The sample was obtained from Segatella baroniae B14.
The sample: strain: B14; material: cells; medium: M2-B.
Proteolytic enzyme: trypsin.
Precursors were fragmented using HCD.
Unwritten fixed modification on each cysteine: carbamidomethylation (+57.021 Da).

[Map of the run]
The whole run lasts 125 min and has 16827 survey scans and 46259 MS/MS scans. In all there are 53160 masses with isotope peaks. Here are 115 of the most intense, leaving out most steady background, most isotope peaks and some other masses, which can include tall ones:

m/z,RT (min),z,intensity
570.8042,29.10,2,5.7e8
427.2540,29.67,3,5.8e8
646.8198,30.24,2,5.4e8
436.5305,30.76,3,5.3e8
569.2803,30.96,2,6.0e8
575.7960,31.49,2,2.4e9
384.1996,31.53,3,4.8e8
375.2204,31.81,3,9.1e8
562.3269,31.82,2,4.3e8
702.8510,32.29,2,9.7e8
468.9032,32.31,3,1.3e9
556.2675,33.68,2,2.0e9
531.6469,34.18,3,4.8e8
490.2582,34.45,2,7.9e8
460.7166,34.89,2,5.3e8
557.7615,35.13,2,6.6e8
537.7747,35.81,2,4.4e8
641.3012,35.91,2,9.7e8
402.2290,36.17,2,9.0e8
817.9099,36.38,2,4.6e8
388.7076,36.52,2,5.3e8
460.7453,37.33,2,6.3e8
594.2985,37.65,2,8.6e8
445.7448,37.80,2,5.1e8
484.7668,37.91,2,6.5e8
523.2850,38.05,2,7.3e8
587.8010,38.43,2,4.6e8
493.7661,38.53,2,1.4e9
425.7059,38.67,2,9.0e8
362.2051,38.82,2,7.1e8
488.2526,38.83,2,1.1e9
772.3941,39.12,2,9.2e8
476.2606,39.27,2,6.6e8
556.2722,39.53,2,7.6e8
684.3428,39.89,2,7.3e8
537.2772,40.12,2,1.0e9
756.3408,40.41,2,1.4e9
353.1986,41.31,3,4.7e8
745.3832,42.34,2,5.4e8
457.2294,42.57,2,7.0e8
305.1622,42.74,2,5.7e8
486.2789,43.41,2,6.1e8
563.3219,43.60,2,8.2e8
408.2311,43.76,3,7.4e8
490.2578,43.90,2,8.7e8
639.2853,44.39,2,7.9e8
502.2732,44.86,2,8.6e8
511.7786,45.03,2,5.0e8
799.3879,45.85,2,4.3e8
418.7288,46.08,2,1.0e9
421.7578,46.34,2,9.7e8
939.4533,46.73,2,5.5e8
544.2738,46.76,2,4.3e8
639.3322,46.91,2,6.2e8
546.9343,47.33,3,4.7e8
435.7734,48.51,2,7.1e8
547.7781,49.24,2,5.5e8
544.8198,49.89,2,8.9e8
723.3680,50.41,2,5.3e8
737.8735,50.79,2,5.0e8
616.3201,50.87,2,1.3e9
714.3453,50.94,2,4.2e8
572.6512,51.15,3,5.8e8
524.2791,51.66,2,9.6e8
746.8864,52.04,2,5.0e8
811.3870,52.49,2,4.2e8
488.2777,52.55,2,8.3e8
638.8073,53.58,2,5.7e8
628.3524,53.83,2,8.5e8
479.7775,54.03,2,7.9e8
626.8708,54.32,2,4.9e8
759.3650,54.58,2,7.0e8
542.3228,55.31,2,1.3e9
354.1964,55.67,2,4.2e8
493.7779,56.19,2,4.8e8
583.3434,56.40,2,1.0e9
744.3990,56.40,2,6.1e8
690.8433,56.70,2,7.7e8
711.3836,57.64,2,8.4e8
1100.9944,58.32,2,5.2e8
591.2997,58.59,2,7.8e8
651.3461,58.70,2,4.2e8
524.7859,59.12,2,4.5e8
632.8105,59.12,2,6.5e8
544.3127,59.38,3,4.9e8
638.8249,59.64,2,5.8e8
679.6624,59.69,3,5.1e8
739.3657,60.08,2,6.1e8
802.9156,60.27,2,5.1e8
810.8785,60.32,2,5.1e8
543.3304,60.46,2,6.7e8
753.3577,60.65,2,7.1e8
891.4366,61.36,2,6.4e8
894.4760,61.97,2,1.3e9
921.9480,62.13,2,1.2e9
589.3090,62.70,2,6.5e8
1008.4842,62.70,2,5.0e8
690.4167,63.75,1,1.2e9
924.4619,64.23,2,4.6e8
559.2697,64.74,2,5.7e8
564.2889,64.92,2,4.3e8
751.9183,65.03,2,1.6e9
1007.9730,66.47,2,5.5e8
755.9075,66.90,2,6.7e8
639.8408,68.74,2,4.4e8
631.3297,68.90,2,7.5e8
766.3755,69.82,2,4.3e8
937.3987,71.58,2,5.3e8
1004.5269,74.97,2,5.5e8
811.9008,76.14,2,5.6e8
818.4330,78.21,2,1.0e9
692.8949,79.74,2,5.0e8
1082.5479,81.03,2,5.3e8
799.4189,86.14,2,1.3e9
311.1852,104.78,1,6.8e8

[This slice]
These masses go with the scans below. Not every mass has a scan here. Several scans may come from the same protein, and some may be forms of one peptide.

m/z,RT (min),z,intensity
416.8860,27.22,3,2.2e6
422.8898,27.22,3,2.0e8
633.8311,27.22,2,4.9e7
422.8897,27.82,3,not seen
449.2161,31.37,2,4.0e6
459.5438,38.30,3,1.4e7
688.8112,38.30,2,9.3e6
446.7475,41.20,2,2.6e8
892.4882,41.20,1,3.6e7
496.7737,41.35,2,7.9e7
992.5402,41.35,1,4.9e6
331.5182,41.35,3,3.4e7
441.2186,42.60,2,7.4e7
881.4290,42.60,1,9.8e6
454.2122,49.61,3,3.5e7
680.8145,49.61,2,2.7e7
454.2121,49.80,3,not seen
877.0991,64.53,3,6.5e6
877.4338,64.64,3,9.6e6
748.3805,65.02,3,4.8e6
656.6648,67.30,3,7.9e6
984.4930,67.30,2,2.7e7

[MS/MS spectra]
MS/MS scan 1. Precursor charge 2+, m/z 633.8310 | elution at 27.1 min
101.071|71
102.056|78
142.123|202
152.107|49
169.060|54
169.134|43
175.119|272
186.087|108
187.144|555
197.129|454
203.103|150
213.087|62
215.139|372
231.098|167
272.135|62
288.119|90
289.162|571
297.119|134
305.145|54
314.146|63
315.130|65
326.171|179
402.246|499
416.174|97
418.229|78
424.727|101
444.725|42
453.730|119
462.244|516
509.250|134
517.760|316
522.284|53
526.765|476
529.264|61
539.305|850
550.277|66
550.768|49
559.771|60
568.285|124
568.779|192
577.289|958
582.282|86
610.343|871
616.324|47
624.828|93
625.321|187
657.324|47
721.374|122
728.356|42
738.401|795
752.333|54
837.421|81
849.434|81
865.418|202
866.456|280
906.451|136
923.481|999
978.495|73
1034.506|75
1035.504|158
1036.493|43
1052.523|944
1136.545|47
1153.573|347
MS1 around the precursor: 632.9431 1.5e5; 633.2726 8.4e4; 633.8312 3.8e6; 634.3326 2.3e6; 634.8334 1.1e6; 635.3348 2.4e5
Best hit: ITEGQQAHINR
How sure: very strong
From: Putative outer membrane protein (PBR_0535, D8DZS0, Segatella baroniae)
Fragment matches: Q immonium at 101.071, E immonium at 102.056, y1 at 175.119, int. GQ at 186.087, a2 at 187.144, b2-H2O at 197.129, int. TE-CO at 203.103, int. TE-H2O at 213.087, b2 at 215.139, int. TE at 231.098, y2-NH3 at 272.135, int. TEG at 288.119, y2 at 289.162, int. EGQ-H2O at 297.119, int. GQQ at 314.146, int. EGQ at 315.130, b3-H2O at 326.171, y3 at 402.246, y8-NH3 2+ at 453.730, y8 2+ at 462.244, y9-H2O 2+ at 517.760, y4-NH3 at 522.284, y9 2+ at 526.765, b5 at 529.264, y4 at 539.305, y10-H2O 2+ at 568.285, y10-NH3 2+ at 568.779, y10 2+ at 577.289, y5 at 610.343, parent-H2O 2+ at 624.828, parent-NH3 2+ at 625.321, b6 at 657.324, y6-NH3 at 721.374, b7 at 728.356, y6 at 738.401, a8 at 837.421, y7-NH3 at 849.434, b8 at 865.418, y7 at 866.456, y8-NH3 at 906.451, y8 at 923.481, b9 at 978.495, y9-H2O at 1034.506, y9-NH3 at 1035.504, y9 at 1052.523, y10-NH3 at 1136.545, y10 at 1153.573

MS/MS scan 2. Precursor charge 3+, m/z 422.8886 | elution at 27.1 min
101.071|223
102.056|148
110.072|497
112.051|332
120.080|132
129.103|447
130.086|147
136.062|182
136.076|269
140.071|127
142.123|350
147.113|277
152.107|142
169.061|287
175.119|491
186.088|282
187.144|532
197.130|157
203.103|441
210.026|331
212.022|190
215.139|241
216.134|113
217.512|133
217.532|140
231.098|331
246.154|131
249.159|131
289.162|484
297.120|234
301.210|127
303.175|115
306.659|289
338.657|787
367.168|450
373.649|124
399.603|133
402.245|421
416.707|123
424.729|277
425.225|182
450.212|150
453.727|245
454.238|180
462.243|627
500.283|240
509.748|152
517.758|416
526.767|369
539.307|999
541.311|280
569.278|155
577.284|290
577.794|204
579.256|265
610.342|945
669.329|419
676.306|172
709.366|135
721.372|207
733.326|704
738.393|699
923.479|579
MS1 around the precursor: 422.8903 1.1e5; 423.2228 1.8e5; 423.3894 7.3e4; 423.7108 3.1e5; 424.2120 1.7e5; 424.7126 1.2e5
The same neutral mass as scan 1, in a different charge state and at about the same time. Recurring here: scan 1's y3, y4, y5, y6, y8, y8 2+, y9 2+ and y10 2+.
Best hit: ITEGQQAHINR
How sure: very strong
From: Putative outer membrane protein (PBR_0535, D8DZS0, Segatella baroniae)
Fragment matches: Q immonium at 101.071, E immonium at 102.056, H immonium at 110.072, y1 at 175.119, int. GQ at 186.088, a2 at 187.144, b2-H2O at 197.130, int. TE-CO at 203.103, b2 at 215.139, int. TE at 231.098, y2 at 289.162, y3 at 402.245, y7-NH3 2+ at 425.225, y8-NH3 2+ at 453.727, y8 2+ at 462.243, y9-H2O 2+ at 517.758, y9 2+ at 526.767, y4 at 539.307, y10 2+ at 577.284, y5 at 610.342, y6-NH3 at 721.372, y6 at 738.393, y8 at 923.479
Probable second peptide in the scan: IGPEM[Oxidation]QR, 2+, precursor 423.71. Ions: y2 at 303.175, y3 at 450.212, y4 at 579.256, y5 at 676.306, y6 at 733.326

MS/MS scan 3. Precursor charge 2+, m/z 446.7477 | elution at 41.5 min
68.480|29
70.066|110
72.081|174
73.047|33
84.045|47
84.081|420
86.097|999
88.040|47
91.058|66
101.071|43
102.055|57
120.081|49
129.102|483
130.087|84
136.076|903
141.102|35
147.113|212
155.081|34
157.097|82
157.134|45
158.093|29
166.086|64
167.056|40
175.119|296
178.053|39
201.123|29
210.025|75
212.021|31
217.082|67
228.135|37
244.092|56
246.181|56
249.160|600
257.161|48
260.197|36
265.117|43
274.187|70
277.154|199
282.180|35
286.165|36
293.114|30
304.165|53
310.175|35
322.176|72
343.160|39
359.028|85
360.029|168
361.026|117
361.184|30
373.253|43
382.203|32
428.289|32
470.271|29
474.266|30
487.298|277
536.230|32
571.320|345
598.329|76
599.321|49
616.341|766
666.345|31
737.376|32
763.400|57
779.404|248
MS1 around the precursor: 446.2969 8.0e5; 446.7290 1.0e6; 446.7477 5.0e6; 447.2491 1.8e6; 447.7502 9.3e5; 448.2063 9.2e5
Best hit: LYENVVR
How sure: very strong
From: Putative outer membrane protein (PBR_0535, D8DZS0, Segatella baroniae)
Fragment matches: V immonium at 72.081, E-H2O immonium at 84.045, L/I immonium at 86.097, E immonium at 102.055, Y immonium at 136.076, y1-NH3 at 158.093, y1 at 175.119, int. EN at 244.092, a2 at 249.160, y2-NH3 at 257.161, int. YE-CO at 265.117, y2 at 274.187, b2 at 277.154, int. YE at 293.114, int. ENV at 343.160, y3 at 373.253, y4-NH3 at 470.271, y4 at 487.298, y5-H2O at 598.329, y5 at 616.341, y6 at 779.404

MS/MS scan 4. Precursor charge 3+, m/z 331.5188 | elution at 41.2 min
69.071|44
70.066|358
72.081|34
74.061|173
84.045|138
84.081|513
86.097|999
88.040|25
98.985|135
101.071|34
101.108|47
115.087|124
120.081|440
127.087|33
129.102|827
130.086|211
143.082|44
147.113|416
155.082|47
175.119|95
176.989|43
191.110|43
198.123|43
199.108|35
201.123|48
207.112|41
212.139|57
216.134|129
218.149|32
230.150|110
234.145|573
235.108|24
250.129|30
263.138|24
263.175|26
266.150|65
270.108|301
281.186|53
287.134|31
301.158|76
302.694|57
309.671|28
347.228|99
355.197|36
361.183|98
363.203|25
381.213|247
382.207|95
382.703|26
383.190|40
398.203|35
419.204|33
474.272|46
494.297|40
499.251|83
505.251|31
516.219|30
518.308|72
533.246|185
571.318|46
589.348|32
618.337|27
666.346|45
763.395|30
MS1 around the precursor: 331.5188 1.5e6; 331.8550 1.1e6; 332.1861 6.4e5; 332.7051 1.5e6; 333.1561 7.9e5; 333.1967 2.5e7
Best hit: TKPGDLFSK
How sure: very strong
From: Putative outer membrane protein (PBR_0535, D8DZS0, Segatella baroniae)
Fragment matches: P immonium at 70.066, y1 2+ at 74.061, K-NH3 immonium at 84.081, L/I immonium at 86.097, D immonium at 88.040, K immonium at 101.108, F immonium at 120.081, int. PG-CO at 127.087, y1-H2O at 129.102, y1-NH3 at 130.086, y1 at 147.113, int. PG at 155.082, y3 2+ at 191.110, int. FS-CO at 207.112, b2-H2O at 212.139, y2-H2O at 216.134, b2 at 230.150, y2 at 234.145, int. FS at 235.108, b5 2+ at 250.129, int. PGD at 270.108, y3-H2O at 363.203, y3 at 381.213, int. PGDL at 383.190, int. KPGD at 398.203, y4 at 494.297, b5 at 499.251, y6 at 666.346, y7 at 763.395

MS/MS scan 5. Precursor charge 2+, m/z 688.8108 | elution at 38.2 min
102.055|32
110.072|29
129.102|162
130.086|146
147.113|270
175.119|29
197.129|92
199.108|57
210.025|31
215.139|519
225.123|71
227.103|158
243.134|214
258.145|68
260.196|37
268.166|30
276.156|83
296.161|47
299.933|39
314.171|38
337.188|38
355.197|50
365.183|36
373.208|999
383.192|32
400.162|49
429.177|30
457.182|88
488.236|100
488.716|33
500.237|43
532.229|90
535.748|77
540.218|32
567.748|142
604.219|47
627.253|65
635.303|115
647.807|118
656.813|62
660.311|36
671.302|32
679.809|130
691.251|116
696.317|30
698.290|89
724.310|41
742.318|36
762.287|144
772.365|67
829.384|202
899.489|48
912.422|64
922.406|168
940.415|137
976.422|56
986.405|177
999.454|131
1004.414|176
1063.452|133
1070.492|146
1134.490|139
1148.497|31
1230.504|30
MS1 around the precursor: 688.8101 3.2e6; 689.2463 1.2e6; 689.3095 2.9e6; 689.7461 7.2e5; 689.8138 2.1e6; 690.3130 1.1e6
Best hit: ELASM[Oxidation]GHFDPEK
How sure: very strong
From: Putative outer membrane protein (PBR_0535, D8DZS0, Segatella baroniae)
Fragment matches: a1 at 102.055, H immonium at 110.072, y1-H2O at 129.102, y1-NH3 at 130.086, y1 at 147.113, int. PE-CO at 199.108, a2 at 215.139, b2-H2O at 225.123, int. PE at 227.103, b2 at 243.134, y2-H2O at 258.145, y2 at 276.156, b3-H2O at 296.161, b3 at 314.171, y3-H2O at 355.197, y3 at 373.208, b4-H2O at 383.192, int. HFD at 400.162, int. GHFD at 457.182, y4 at 488.236, y8 2+ at 488.716, y9 2+ at 532.229, y10-CH4SO 2+ at 535.748, y10 2+ at 567.748, y5 at 635.303, parent-CH4SO 2+ at 656.813, parent-H2O 2+ at 679.809, b7-H2O at 724.310, b7 at 742.318, y6 at 772.365, y7 at 829.384, y8-CH4SO at 912.422, b9-CH4SO at 940.415, y8 at 976.422, b9-H2O at 986.405, y9-CH4SO at 999.454, b9 at 1004.414, y9 at 1063.452, y10-CH4SO at 1070.492, y10 at 1134.490, b11 at 1230.504

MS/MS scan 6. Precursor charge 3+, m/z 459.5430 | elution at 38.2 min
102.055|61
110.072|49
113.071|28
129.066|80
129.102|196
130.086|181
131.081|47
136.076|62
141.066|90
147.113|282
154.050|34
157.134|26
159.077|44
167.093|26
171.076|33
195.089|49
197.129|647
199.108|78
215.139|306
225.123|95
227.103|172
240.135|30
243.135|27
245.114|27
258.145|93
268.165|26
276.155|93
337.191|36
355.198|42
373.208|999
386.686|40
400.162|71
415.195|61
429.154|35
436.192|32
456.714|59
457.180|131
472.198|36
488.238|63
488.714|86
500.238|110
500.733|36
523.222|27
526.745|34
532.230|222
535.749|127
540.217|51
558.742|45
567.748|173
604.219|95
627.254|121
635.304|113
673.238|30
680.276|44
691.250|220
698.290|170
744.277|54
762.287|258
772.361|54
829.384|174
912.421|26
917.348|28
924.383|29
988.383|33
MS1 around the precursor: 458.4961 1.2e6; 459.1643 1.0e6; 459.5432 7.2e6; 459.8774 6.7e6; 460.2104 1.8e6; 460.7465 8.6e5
The same neutral mass as scan 5, in a different charge state and at about the same time. Recurring here: that scan's y3, y4, y5, y6, y7, y8 2+, y9 2+ and y10 2+.
Best hit: ELASM[Oxidation]GHFDPEK
How sure: very strong
From: Putative outer membrane protein (PBR_0535, D8DZS0, Segatella baroniae)
Fragment matches: a1 at 102.055, H immonium at 110.072, y1-H2O at 129.102, y1-NH3 at 130.086, int. AS-CO at 131.081, int. AS-H2O at 141.066, y1 at 147.113, int. AS at 159.077, int. GH-CO at 167.093, int. GH at 195.089, int. PE-CO at 199.108, a2 at 215.139, b2-H2O at 225.123, int. PE at 227.103, b2 at 243.135, y2-H2O at 258.145, y2 at 276.155, y3-H2O at 355.198, y3 at 373.208, y6 2+ at 386.686, int. HFD at 400.162, y7 2+ at 415.195, int. SM[Oxidation]GH at 429.154, b8-H2O 2+ at 436.192, y8-CH4SO 2+ at 456.714, int. GHFD at 457.180, y4 at 488.238, y8 2+ at 488.714, y9-H2O 2+ at 523.222, y9 2+ at 532.230, y10-CH4SO 2+ at 535.749, y10-H2O 2+ at 558.742, y10 2+ at 567.748, y5 at 635.304, y6 at 772.361, y7 at 829.384, y8-CH4SO at 912.421

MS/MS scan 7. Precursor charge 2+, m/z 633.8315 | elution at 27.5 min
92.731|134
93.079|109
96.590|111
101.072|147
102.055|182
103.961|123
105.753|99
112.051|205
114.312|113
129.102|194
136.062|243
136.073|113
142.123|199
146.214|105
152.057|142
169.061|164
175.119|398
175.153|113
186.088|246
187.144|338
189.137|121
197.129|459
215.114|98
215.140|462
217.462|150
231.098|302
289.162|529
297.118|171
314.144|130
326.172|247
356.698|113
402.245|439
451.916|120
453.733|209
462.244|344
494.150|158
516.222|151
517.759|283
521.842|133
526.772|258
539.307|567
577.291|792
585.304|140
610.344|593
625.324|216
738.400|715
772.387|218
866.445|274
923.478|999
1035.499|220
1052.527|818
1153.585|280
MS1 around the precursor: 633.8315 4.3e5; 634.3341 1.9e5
The same precursor as scan 1 and at about the same time. The peaks in common include scan 1's y5, y6, y8, y8 2+, y9, y9 2+, y10 and y10 2+.
Best hit: ITEGQQAHINR
How sure: very strong
From: Putative outer membrane protein (PBR_0535, D8DZS0, Segatella baroniae)
Fragment matches: Q immonium at 101.072, E immonium at 102.055, y1 at 175.119, int. GQ at 186.088, a2 at 187.144, b2-H2O at 197.129, b2 at 215.140, int. TE at 231.098, y2 at 289.162, b3-H2O at 326.172, y3 at 402.245, y8-NH3 2+ at 453.733, y8 2+ at 462.244, y9-H2O 2+ at 517.759, y9 2+ at 526.772, y4 at 539.307, y10 2+ at 577.291, y5 at 610.344, parent-NH3 2+ at 625.324, y6 at 738.400, y8 at 923.478, y9-NH3 at 1035.499, y9 at 1052.527, y10 at 1153.585

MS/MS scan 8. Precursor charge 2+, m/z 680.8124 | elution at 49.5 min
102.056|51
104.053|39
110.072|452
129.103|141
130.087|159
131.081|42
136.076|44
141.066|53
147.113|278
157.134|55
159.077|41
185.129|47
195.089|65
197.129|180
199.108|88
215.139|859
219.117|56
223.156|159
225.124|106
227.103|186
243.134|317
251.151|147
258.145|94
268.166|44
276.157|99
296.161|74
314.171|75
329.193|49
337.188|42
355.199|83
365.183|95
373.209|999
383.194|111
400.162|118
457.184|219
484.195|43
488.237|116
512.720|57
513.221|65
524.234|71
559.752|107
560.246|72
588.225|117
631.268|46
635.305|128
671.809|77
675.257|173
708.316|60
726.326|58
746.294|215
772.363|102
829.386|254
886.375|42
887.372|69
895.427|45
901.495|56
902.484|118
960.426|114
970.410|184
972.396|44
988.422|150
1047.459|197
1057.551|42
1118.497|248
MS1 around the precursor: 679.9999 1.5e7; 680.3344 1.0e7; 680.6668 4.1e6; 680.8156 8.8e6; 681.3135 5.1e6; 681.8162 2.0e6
Against scan 5, the neutral mass is about 16.00 Da lighter. Recurring here: that scan's b3, y1, y2, y3, y4, y5, y6 and y7. Moved by the same mass, divided by the ion's charge: that scan's b7 to 726.326, b9 to 988.422, y8 to 960.426, y9 to 1047.459, y9 2+ to 524.234.
Best hit: ELASMGHFDPEK
How sure: very strong
From: Putative outer membrane protein (PBR_0535, D8DZS0, Segatella baroniae)
Fragment matches: a1 at 102.056, M immonium at 104.053, H immonium at 110.072, y1-H2O at 129.103, y1-NH3 at 130.087, int. AS-CO at 131.081, int. AS-H2O at 141.066, y1 at 147.113, int. LA-CO at 157.134, int. AS at 159.077, int. LA at 185.129, int. GH at 195.089, int. PE-CO at 199.108, a2 at 215.139, b2-H2O at 225.124, int. PE at 227.103, b2 at 243.134, y2-H2O at 258.145, y2 at 276.157, b3-H2O at 296.161, b3 at 314.171, y3-H2O at 355.199, y3 at 373.209, b4-H2O at 383.194, int. HFD at 400.162, int. GHFD at 457.184, y4 at 488.237, y9 2+ at 524.234, y10 2+ at 559.752, y5 at 635.305, parent-H2O 2+ at 671.809, b7-H2O at 708.316, b7 at 726.326, y6 at 772.363, y7 at 829.386, y8 at 960.426, b9-H2O at 970.410, b9 at 988.422, y9 at 1047.459, y10 at 1118.497

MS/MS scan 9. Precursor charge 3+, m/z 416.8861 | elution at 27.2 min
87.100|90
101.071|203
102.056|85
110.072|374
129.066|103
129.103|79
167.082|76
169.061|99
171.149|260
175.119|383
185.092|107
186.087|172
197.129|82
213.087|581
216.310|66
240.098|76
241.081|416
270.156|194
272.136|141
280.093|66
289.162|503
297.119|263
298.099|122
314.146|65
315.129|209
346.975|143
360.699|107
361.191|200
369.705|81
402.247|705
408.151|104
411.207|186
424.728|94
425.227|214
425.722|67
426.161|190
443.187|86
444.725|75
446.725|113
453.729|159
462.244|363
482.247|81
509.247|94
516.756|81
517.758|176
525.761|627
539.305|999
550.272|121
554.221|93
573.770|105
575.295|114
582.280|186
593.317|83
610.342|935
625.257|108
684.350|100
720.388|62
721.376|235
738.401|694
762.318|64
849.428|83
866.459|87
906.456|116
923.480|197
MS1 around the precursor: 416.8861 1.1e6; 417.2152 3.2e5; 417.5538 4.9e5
Compared with scan 2, the neutral mass is about 18.01 Da lighter. Recurring here: scan 2's y1, y2, y3, y4, y5, y6, y8 and y8 2+. Moved by the same mass, divided by the ion's charge: that scan's y9 2+ to 517.758.
Best hit: ITE[Dehydrated]GQQAHINR
How sure: moderate
Also possible: IT[Dehydrated]EGQQAHINR [very weak]
From: Putative outer membrane protein (PBR_0535, D8DZS0, Segatella baroniae)
Fragment matches (first sequence): Q immonium at 101.071, H immonium at 110.072, int. E[Dehydrated]G at 169.061, y1 at 175.119, int. TE[Dehydrated]-CO at 185.092, int. GQ at 186.087, b2-H2O at 197.129, int. TE[Dehydrated] at 213.087, y4 2+ at 270.156, y2-NH3 at 272.136, y2 at 289.162, int. E[Dehydrated]GQ at 297.119, int. GQQ at 314.146, y6-NH3 2+ at 361.191, y6 2+ at 369.705, y3 at 402.247, parent-NH3 3+ at 411.207, y8-NH3 2+ at 453.729, y8 2+ at 462.244, y9-NH3 2+ at 509.247, y9 2+ at 517.758, y4 at 539.305, y5-NH3 at 593.317, y5 at 610.342, y6-NH3 at 721.376, y6 at 738.401, y7-NH3 at 849.428, y7 at 866.459, y8-NH3 at 906.456, y8 at 923.480

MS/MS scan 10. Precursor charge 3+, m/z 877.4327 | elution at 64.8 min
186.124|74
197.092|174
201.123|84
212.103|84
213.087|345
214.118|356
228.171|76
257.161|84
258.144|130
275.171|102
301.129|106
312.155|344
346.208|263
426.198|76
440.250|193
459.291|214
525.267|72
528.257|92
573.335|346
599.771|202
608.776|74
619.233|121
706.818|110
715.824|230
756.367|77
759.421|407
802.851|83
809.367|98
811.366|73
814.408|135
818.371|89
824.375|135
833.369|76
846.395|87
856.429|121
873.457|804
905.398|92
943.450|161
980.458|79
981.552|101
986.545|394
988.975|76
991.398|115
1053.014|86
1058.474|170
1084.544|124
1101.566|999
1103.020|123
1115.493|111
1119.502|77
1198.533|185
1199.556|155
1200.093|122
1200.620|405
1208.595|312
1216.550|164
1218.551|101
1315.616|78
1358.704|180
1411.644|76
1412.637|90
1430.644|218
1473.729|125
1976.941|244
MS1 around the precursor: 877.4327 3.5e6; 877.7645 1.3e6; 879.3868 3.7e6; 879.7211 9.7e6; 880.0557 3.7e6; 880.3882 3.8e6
Best hit: VNPDVKPNYEDGTVDINWNLAQK picked at isotope +1
How sure: very strong
From: Putative outer membrane protein (PBR_0535, D8DZS0, Segatella baroniae)
Fragment matches: a2 at 186.124, b2-NH3 at 197.092, int. TV at 201.123, int. NP at 212.103, int. PD at 213.087, b2 at 214.118, int. VK at 228.171, y2-H2O at 257.161, y2-NH3 at 258.144, y2 at 275.171, int. NW at 301.129, int. PDV at 312.155, y3 at 346.208, b4 at 426.198, int. PDVK at 440.250, y4 at 459.291, b5 at 525.267, int. INWN at 528.257, y5 at 573.335, int. PNYED at 619.233, b13-NH3 2+ at 706.818, y6 at 759.421, y7-NH3 at 856.429, y7 at 873.457, y17-NH3 2+ at 980.458, y8 at 986.545, y17 2+ at 988.975, y18 2+ at 1053.014, y9-NH3 at 1084.544, y9 at 1101.566, y21 2+ at 1208.595, y12 at 1358.704, b13-H2O at 1411.644, b13-NH3 at 1412.637, y13 at 1473.729, y17 at 1976.941

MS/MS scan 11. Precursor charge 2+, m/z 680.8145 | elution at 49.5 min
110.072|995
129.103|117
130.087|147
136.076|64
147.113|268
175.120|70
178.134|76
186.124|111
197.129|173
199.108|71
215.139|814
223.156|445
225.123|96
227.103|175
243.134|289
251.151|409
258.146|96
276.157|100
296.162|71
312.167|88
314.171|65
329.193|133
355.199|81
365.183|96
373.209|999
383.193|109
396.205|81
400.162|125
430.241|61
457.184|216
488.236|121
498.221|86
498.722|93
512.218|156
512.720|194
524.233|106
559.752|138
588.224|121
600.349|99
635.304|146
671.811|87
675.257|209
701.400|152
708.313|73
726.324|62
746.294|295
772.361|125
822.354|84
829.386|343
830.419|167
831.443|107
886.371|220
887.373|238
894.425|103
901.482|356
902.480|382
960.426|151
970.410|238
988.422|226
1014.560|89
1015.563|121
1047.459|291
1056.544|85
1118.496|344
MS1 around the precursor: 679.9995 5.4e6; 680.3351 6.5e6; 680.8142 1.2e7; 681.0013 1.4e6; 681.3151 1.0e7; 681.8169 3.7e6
Same precursor as scan 8 and at about the same time. Shared peaks include scan 8's y5, y6, y7, y8, y9, y9 2+, y10 and y10 2+.
Best hit: ELASMGHFDPEK
How sure: very strong
From: Putative outer membrane protein (PBR_0535, D8DZS0, Segatella baroniae)
Fragment matches: H immonium at 110.072, y1-H2O at 129.103, y1-NH3 at 130.087, y1 at 147.113, int. PE-CO at 199.108, a2 at 215.139, b2-H2O at 225.123, int. PE at 227.103, b2 at 243.134, y2-H2O at 258.146, y2 at 276.157, b3-H2O at 296.162, b3 at 314.171, y3-H2O at 355.199, y3 at 373.209, b4-H2O at 383.193, int. HFD at 400.162, int. GHFD at 457.184, y4 at 488.236, y9 2+ at 524.233, y10 2+ at 559.752, y5 at 635.304, parent-H2O 2+ at 671.811, b7-H2O at 708.313, b7 at 726.324, y6 at 772.361, y7 at 829.386, y8 at 960.426, b9-H2O at 970.410, b9 at 988.422, y9 at 1047.459, y10 at 1118.496
Probable second peptide in the scan: HLYGDNADHIAETGLTPGR, 3+, precursor 679.67. Ions: y1 at 175.120, b2 at 251.151, y3 at 329.193, y4 at 430.241, y6 at 600.349, y7 at 701.400, b8 at 886.371, y9 at 901.482, y10 at 1014.560

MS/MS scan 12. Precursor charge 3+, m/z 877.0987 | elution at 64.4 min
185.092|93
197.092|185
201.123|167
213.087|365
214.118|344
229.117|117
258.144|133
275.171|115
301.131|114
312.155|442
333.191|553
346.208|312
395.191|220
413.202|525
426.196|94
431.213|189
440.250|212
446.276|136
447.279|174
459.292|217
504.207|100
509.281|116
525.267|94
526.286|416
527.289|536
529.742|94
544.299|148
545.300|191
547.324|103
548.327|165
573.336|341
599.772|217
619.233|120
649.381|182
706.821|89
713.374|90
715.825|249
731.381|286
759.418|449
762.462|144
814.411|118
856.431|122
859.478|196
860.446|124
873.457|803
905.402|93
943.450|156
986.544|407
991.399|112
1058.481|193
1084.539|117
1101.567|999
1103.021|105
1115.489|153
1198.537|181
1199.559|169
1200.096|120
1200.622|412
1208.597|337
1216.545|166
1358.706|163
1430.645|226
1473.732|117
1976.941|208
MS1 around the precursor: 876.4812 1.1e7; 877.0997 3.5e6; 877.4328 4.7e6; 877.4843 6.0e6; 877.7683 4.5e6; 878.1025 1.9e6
Best hit: VNPDVKPNYEDGTVDINWNLAQK
How sure: very strong
From: Putative outer membrane protein (PBR_0535, D8DZS0, Segatella baroniae)
Fragment matches: int. PD-CO at 185.092, b2-NH3 at 197.092, int. TV at 201.123, int. PD at 213.087, b2 at 214.118, int. DI at 229.117, y2-NH3 at 258.144, y2 at 275.171, int. NW at 301.131, int. PDV at 312.155, y3 at 346.208, b4 at 426.196, int. PDVK at 440.250, y4 at 459.292, int. PNYE at 504.207, b5 at 525.267, y5 at 573.336, int. PNYED at 619.233, b13-NH3 2+ at 706.821, y6 at 759.418, y7-NH3 at 856.431, y7 at 873.457, y8 at 986.544, y9-NH3 at 1084.539, y9 at 1101.567, y21 2+ at 1208.597, y12 at 1358.706, y13 at 1473.732, y17 at 1976.941

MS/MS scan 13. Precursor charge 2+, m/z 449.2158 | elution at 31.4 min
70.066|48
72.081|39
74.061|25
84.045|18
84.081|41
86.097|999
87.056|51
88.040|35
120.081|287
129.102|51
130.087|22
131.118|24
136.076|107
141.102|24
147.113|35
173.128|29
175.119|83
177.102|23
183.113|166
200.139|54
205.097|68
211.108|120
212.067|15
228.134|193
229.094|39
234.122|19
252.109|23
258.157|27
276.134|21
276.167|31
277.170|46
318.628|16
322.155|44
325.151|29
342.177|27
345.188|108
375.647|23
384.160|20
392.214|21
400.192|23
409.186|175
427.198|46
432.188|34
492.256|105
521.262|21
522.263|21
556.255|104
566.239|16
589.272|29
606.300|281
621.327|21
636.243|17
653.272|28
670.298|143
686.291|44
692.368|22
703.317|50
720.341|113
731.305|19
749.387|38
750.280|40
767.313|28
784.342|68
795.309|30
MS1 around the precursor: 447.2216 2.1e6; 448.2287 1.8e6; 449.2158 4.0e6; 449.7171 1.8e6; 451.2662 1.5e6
Best hit: LNNFSM[Oxidation]R
How sure: very strong
From: Putative outer membrane protein (PBR_0535, D8DZS0, Segatella baroniae)
Fragment matches: L/I immonium at 86.097, N immonium at 87.056, F immonium at 120.081, y1 at 175.119, a2 at 200.139, b2-NH3 at 211.108, b2 at 228.134, int. NN at 229.094, y2-CH4SO at 258.157, y2 at 322.155, b3-NH3 at 325.151, b3 at 342.177, y3-CH4SO at 345.188, y6-NH3 2+ at 384.160, y3 at 409.186, y4-CH4SO at 492.256, y4 at 556.255, y5-CH4SO at 606.300, y5-NH3 at 653.272, y5 at 670.298, y6-CH4SO at 720.341, y6-NH3 at 767.313, y6 at 784.342

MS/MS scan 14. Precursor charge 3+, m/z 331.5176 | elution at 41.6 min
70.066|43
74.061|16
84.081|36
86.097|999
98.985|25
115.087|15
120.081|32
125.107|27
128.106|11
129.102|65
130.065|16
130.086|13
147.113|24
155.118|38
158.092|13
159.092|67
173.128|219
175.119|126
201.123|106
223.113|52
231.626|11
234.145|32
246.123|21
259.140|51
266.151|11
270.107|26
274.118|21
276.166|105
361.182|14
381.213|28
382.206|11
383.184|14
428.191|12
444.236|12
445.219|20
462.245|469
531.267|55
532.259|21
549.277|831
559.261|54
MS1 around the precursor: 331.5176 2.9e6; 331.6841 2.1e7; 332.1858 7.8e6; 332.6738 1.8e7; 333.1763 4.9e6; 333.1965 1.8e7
Same precursor as scan 4 and at about the same time. Shared peaks include that scan's y1, y1 2+, y2 and y3.
Best hit: TKPGDLFSK
How sure: strong
From: Putative outer membrane protein (PBR_0535, D8DZS0, Segatella baroniae)
Fragment matches: P immonium at 70.066, y1 2+ at 74.061, K-NH3 immonium at 84.081, L/I immonium at 86.097, F immonium at 120.081, y1-H2O at 129.102, y1-NH3 at 130.086, y1 at 147.113, y2 at 234.145, int. PGD at 270.107, y3 at 381.213, y7 2+ at 382.206

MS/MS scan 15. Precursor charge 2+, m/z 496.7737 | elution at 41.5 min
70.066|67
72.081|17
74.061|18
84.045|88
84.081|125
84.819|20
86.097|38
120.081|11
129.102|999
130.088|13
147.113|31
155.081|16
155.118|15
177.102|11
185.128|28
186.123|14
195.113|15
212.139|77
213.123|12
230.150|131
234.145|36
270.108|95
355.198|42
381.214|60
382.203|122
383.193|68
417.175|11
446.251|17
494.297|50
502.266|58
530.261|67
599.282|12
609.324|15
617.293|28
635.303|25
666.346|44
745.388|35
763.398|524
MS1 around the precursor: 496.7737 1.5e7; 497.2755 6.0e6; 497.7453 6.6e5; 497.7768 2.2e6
The same neutral mass as scan 4, in a different charge state and at about the same time. Shared peaks include that scan's b2, y1, y2, y3, y4, y6 and y7.
Best hit: TKPGDLFSK
How sure: very strong
From: Putative outer membrane protein (PBR_0535, D8DZS0, Segatella baroniae)
Fragment matches: P immonium at 70.066, a1 at 74.061, K-NH3 immonium at 84.081, L/I immonium at 86.097, F immonium at 120.081, y1-H2O at 129.102, y1-NH3 at 130.088, y1 at 147.113, int. PG at 155.081, b2-H2O at 212.139, b2-NH3 at 213.123, b2 at 230.150, y2 at 234.145, int. PGD at 270.108, y3 at 381.214, y7 2+ at 382.203, int. PGDL at 383.193, y8 2+ at 446.251, y4 at 494.297, int. PGDLF at 530.261, y5 at 609.324, int. PGDLFS at 617.293, y6 at 666.346, y7-H2O at 745.388, y7 at 763.398

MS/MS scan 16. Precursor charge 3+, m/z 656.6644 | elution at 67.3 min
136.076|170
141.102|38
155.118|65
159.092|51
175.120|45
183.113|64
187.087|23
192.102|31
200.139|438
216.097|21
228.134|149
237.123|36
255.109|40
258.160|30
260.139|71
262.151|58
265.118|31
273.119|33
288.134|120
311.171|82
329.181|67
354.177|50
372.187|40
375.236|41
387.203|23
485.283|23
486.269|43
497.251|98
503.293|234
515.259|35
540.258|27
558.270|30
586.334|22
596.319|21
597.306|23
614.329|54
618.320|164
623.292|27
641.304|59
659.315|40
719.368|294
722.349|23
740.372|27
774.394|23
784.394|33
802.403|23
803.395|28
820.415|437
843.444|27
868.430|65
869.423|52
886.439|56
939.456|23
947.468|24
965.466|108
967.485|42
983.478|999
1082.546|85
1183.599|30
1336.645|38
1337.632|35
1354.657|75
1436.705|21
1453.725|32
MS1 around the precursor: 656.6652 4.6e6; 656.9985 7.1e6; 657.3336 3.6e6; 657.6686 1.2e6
Best hit: NITWVGNTVYTTDQLSR
How sure: very strong
From: Putative outer membrane protein (PBR_0535, D8DZS0, Segatella baroniae)
Fragment matches: Y immonium at 136.076, W immonium at 159.092, y1 at 175.120, a2 at 200.139, int. NT at 216.097, b2 at 228.134, int. YT-CO at 237.123, int. GNT-H2O at 255.109, int. TW-CO at 260.139, y2 at 262.151, int. YT at 265.118, int. GNT at 273.119, int. TW at 288.134, b3-H2O at 311.171, b3 at 329.181, int. VGNT at 372.187, y3 at 375.236, int. TWV at 387.203, y4-H2O at 485.283, y4-NH3 at 486.269, b4-H2O at 497.251, y4 at 503.293, b4 at 515.259, a5 at 586.334, b5-H2O at 596.319, b5-NH3 at 597.306, b5 at 614.329, y5 at 618.320, y6 at 719.368, y7-H2O at 802.403, y7-NH3 at 803.395, y7 at 820.415, b8-H2O at 868.430, b8-NH3 at 869.423, b8 at 886.439, y8-H2O at 965.466, y8 at 983.478, y9 at 1082.546, y10 at 1183.599, y12-H2O at 1336.645, y12-NH3 at 1337.632, y12 at 1354.657, y13-NH3 at 1436.705, y13 at 1453.725

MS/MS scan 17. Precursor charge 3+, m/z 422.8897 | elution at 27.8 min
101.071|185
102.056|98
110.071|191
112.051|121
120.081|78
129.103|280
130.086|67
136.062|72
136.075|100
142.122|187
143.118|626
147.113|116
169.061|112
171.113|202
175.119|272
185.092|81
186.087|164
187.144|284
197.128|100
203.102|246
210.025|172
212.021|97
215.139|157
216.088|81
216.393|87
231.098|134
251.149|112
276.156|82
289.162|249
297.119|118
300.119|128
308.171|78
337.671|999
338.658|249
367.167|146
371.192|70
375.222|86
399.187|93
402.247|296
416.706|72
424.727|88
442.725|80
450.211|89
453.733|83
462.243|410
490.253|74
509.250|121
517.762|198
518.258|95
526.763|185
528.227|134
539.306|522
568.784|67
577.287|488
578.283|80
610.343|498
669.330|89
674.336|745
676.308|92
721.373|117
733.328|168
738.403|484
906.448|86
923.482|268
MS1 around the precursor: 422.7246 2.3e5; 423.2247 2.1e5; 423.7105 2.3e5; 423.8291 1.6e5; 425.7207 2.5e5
Same neutral mass as scan 1, at another charge. The peaks in common include scan 1's y3, y4, y5, y6, y8, y8 2+, y9 2+ and y10 2+.
Best hit: ITEGQQAHINR
How sure: very strong
From: Putative outer membrane protein (PBR_0535, D8DZS0, Segatella baroniae)
Fragment matches: Q immonium at 101.071, E immonium at 102.056, H immonium at 110.071, y1 at 175.119, int. GQ at 186.087, a2 at 187.144, b2-H2O at 197.128, int. TE-CO at 203.102, b2 at 215.139, int. TE at 231.098, int. HI at 251.149, y2 at 289.162, y3 at 402.247, y8-NH3 2+ at 453.733, y8 2+ at 462.243, y9-H2O 2+ at 517.762, y9-NH3 2+ at 518.258, y9 2+ at 526.763, y4 at 539.306, y10 2+ at 577.287, y5 at 610.343, y6-NH3 at 721.373, y6 at 738.403, y8-NH3 at 906.448, y8 at 923.482

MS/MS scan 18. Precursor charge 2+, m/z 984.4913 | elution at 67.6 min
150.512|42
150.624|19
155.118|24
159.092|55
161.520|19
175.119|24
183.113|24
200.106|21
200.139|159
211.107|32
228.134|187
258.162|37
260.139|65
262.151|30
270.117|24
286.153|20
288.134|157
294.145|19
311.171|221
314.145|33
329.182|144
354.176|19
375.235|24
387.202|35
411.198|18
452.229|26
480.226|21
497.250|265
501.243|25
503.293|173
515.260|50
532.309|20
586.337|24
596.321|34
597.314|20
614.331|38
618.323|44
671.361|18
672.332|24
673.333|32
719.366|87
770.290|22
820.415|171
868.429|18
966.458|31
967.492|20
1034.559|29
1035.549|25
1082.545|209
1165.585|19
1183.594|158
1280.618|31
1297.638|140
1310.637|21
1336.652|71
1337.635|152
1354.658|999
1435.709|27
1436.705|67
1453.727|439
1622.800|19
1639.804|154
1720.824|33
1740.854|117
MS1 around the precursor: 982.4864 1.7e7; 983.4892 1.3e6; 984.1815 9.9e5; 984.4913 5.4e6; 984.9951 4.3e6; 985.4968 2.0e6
The same neutral mass as scan 16, at another charge and at about the same time. The peaks in common include scan 16's y4, y5, y6, y7, y9, y10, y12 and y13.
Best hit: NITWVGNTVYTTDQLSR
How sure: very strong
From: Putative outer membrane protein (PBR_0535, D8DZS0, Segatella baroniae)
Fragment matches: W immonium at 159.092, y1 at 175.119, a2 at 200.139, b2-NH3 at 211.107, b2 at 228.134, int. WV-CO at 258.162, int. TW-CO at 260.139, y2 at 262.151, int. WV at 286.153, int. TW at 288.134, b3-H2O at 311.171, b3 at 329.182, y3 at 375.235, int. TWV at 387.202, b4-H2O at 497.250, y4 at 503.293, b4 at 515.260, a5 at 586.337, b5-H2O at 596.321, b5 at 614.331, y5 at 618.323, y6 at 719.366, y7 at 820.415, b8-H2O at 868.429, y8-NH3 at 966.458, b9-H2O at 967.492, y9 at 1082.545, y10-H2O at 1165.585, y10 at 1183.594, y11-NH3 at 1280.618, y11 at 1297.638, y12-H2O at 1336.652, y12-NH3 at 1337.635, y12 at 1354.658, y13-H2O at 1435.709, y13-NH3 at 1436.705, y13 at 1453.727, y14 at 1639.804, y15 at 1740.854

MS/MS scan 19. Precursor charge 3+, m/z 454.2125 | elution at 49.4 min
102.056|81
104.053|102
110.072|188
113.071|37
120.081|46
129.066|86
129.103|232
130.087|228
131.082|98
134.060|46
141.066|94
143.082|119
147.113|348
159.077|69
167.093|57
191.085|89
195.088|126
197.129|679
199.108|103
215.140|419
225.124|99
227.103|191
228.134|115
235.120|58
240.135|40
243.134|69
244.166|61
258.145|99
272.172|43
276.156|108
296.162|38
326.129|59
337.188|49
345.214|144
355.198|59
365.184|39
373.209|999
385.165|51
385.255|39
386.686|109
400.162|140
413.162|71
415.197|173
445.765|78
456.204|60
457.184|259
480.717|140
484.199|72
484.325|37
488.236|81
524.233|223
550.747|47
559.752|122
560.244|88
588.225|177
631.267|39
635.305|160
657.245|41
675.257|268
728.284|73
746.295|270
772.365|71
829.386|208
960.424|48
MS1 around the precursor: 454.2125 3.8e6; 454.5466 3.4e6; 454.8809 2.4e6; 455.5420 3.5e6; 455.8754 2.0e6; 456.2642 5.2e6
Same neutral mass as scan 11, in a different charge state and at about the same time. Shared peaks include scan 11's y3, y4, y5, y6, y7, y8, y9 2+ and y10 2+.
Best hit: ELASMGHFDPEK
How sure: very strong
From: Putative outer membrane protein (PBR_0535, D8DZS0, Segatella baroniae)
Fragment matches: a1 at 102.056, M immonium at 104.053, H immonium at 110.072, F immonium at 120.081, y1-H2O at 129.103, y1-NH3 at 130.087, int. AS-CO at 131.082, int. AS-H2O at 141.066, y1 at 147.113, int. AS at 159.077, int. GH-CO at 167.093, int. GH at 195.088, int. PE-CO at 199.108, a2 at 215.140, b2-H2O at 225.124, int. PE at 227.103, b2 at 243.134, y2-H2O at 258.145, y2 at 276.156, b3-H2O at 296.162, int. MGH at 326.129, y3-H2O at 355.198, y3 at 373.209, y6 2+ at 386.686, int. HFD at 400.162, int. SMGH at 413.162, y7 2+ at 415.197, int. GHFD at 457.184, y8 2+ at 480.717, y4 at 488.236, y9 2+ at 524.233, y10-H2O 2+ at 550.747, y10 2+ at 559.752, y5 at 635.305, y6 at 772.365, y7 at 829.386, y8 at 960.424

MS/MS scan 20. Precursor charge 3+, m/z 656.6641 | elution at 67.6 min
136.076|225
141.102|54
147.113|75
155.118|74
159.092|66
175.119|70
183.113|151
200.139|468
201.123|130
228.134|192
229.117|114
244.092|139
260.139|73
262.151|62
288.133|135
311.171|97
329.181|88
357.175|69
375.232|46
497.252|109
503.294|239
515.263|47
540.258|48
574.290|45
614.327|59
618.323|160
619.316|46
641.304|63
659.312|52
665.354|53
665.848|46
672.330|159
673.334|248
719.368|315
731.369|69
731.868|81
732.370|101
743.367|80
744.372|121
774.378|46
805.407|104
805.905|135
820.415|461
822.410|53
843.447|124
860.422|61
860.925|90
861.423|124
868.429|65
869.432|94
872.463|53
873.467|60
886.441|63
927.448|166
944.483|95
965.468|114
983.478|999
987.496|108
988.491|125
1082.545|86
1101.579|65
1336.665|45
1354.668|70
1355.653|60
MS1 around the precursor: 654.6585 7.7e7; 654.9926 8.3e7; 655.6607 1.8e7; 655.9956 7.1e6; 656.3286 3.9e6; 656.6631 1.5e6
Same precursor as scan 16 and at about the same time. Shared peaks include scan 16's y3, y4, y5, y6, y7, y8, y9 and y12.
Best hit: NITWVGNTVYTTDQLSR
How sure: very strong
From: Putative outer membrane protein (PBR_0535, D8DZS0, Segatella baroniae)
Fragment matches: Y immonium at 136.076, W immonium at 159.092, y1 at 175.119, int. TV-H2O at 183.113, a2 at 200.139, int. TV at 201.123, b2 at 228.134, int. DQ at 244.092, int. TW-CO at 260.139, y2 at 262.151, int. TW at 288.133, b3-H2O at 311.171, b3 at 329.181, int. DQL at 357.175, y3 at 375.232, b4-H2O at 497.252, y4 at 503.294, b4 at 515.263, b5 at 614.327, y5 at 618.323, y6 at 719.368, y7 at 820.415, b8-H2O at 868.429, b8 at 886.441, y8-H2O at 965.468, y8 at 983.478, y9 at 1082.545, y12 at 1354.668

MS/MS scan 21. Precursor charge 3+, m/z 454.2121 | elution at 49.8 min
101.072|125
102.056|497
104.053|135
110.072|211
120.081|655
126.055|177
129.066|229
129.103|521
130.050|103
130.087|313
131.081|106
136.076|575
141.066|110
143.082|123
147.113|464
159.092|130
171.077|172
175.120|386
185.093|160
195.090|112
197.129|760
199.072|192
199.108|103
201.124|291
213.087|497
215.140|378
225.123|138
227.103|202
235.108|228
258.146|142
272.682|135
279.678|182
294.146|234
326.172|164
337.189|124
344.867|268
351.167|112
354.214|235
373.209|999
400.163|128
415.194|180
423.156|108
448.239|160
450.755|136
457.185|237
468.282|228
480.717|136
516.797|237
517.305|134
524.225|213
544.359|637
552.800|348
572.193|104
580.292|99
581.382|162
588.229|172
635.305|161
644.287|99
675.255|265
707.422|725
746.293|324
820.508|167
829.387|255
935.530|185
Same neutral mass as scan 11, in a different charge state and at about the same time. The peaks in common include scan 11's y1, y3, y5 and y7.
Best hit: ELASMGHFDPEK
How sure: very strong
From: Putative outer membrane protein (PBR_0535, D8DZS0, Segatella baroniae)
Fragment matches: a1 at 102.056, M immonium at 104.053, H immonium at 110.072, F immonium at 120.081, y1-H2O at 129.103, y1-NH3 at 130.087, y1 at 147.113, a2 at 215.140, b2-H2O at 225.123, y2-H2O at 258.146, y3 at 373.209, int. HFD at 400.163, y7 2+ at 415.194, int. GHFD at 457.185, y8 2+ at 480.717, y5 at 635.305, y7 at 829.387

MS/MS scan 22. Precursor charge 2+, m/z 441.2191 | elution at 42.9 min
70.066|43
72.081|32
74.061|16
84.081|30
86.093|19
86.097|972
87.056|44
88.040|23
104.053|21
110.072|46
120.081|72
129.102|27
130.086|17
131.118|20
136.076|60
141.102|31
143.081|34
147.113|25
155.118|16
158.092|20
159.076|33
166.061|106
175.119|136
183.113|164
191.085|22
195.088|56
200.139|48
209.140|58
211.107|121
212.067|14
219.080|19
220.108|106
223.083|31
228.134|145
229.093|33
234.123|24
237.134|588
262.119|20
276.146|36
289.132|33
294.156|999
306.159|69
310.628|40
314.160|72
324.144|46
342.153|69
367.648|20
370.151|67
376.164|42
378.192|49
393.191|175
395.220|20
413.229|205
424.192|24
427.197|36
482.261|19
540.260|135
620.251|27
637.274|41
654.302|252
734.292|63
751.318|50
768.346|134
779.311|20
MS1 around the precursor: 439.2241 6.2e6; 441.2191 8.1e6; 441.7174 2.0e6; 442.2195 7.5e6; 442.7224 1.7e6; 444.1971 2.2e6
Against scan 13, this peptide measures about 15.99 Da lighter. Recurring here: scan 13's b2 and y1. Shifted by that mass: that scan's y2 to 306.159, y3 to 393.191, y4 to 540.260, y5 to 654.302, y6 to 768.346.
Best hit: LNNFSMR
How sure: very strong
From: Putative outer membrane protein (PBR_0535, D8DZS0, Segatella baroniae)
Fragment matches: L/I immonium at 86.097, N immonium at 87.056, M immonium at 104.053, F immonium at 120.081, y1-NH3 at 158.092, y1 at 175.119, int. SM-CO at 191.085, a2 at 200.139, b2-NH3 at 211.107, int. SM at 219.080, b2 at 228.134, int. NN at 229.093, y4-NH3 2+ at 262.119, y2-NH3 at 289.132, y2 at 306.159, y3-NH3 at 376.164, y3 at 393.191, y4 at 540.260, y5-NH3 at 637.274, y5 at 654.302, y6-NH3 at 751.318, y6 at 768.346

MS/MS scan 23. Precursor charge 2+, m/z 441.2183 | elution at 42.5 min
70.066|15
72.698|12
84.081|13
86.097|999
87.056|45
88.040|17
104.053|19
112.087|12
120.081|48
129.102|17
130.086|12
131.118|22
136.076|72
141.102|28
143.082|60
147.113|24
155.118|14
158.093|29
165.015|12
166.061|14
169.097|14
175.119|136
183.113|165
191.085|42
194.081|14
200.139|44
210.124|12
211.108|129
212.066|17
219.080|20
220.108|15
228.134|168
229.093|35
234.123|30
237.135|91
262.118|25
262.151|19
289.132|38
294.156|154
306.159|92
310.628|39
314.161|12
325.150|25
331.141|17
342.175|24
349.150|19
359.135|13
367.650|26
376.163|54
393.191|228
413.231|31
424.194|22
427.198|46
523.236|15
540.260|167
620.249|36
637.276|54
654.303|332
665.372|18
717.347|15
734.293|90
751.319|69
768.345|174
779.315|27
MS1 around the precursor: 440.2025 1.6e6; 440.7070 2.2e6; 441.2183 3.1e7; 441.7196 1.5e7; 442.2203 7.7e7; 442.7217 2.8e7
Same precursor as scan 22 and at about the same time. Recurring here: scan 22's b2, y1, y2, y3, y4, y5 and y6.
Best hit: LNNFSMR
How sure: very strong
From: Putative outer membrane protein (PBR_0535, D8DZS0, Segatella baroniae)
Fragment matches: L/I immonium at 86.097, N immonium at 87.056, M immonium at 104.053, R-NH3 immonium at 112.087, F immonium at 120.081, y1-NH3 at 158.093, y1 at 175.119, int. SM-CO at 191.085, a2 at 200.139, b2-H2O at 210.124, b2-NH3 at 211.108, int. SM at 219.080, b2 at 228.134, int. NN at 229.093, y4-NH3 2+ at 262.118, y2-NH3 at 289.132, y2 at 306.159, b3-NH3 at 325.150, int. NFS-H2O at 331.141, b3 at 342.175, int. NFS at 349.150, y3-NH3 at 376.163, y3 at 393.191, y4-NH3 at 523.236, y4 at 540.260, y5-NH3 at 637.276, y5 at 654.303, y6-NH3 at 751.319, y6 at 768.345

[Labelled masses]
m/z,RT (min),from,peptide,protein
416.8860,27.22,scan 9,ITE[Dehydrated]GQQAHINR (site uncertain),Putative outer membrane protein (D8DZS0)
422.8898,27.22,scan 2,ITEGQQAHINR,Putative outer membrane protein (D8DZS0)
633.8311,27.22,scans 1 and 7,ITEGQQAHINR,Putative outer membrane protein (D8DZS0)
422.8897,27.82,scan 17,ITEGQQAHINR,Putative outer membrane protein (D8DZS0)
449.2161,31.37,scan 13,LNNFSM[Oxidation]R,Putative outer membrane protein (D8DZS0)
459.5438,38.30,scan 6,ELASM[Oxidation]GHFDPEK,Putative outer membrane protein (D8DZS0)
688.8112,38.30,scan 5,ELASM[Oxidation]GHFDPEK,Putative outer membrane protein (D8DZS0)
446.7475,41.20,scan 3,LYENVVR,Putative outer membrane protein (D8DZS0)
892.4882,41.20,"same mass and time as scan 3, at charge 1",LYENVVR,Putative outer membrane protein (D8DZS0)
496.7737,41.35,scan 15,TKPGDLFSK,Putative outer membrane protein (D8DZS0)
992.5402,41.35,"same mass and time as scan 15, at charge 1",TKPGDLFSK,Putative outer membrane protein (D8DZS0)
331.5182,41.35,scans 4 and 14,TKPGDLFSK,Putative outer membrane protein (D8DZS0)
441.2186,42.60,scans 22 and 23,LNNFSMR,Putative outer membrane protein (D8DZS0)
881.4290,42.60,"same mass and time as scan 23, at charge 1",LNNFSMR,Putative outer membrane protein (D8DZS0)
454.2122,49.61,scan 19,ELASMGHFDPEK,Putative outer membrane protein (D8DZS0)
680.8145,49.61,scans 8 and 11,ELASMGHFDPEK,Putative outer membrane protein (D8DZS0)
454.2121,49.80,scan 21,ELASMGHFDPEK,Putative outer membrane protein (D8DZS0)
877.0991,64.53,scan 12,VNPDVKPNYEDGTVDINWNLAQK,Putative outer membrane protein (D8DZS0)
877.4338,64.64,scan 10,VNPDVKPNYEDGTVDINWNLAQK picked at isotope +1,Putative outer membrane protein (D8DZS0)
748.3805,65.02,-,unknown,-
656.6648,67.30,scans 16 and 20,NITWVGNTVYTTDQLSR,Putative outer membrane protein (D8DZS0)
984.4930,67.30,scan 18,NITWVGNTVYTTDQLSR,Putative outer membrane protein (D8DZS0)

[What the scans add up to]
- Scans 1, 2, 3, 4, 5, 6, 7, 8, 9, 10, 11, 12, 13, 14, 15, 16, 17, 18, 19, 20, 21, 22 and 23: 7 peptides of Putative outer membrane protein (PBR_0535, D8DZS0, Segatella baroniae). These scans cover residues 289-305, 363-373, 382-388, 393-401, 410-444 and 468-474 of its 688 residues.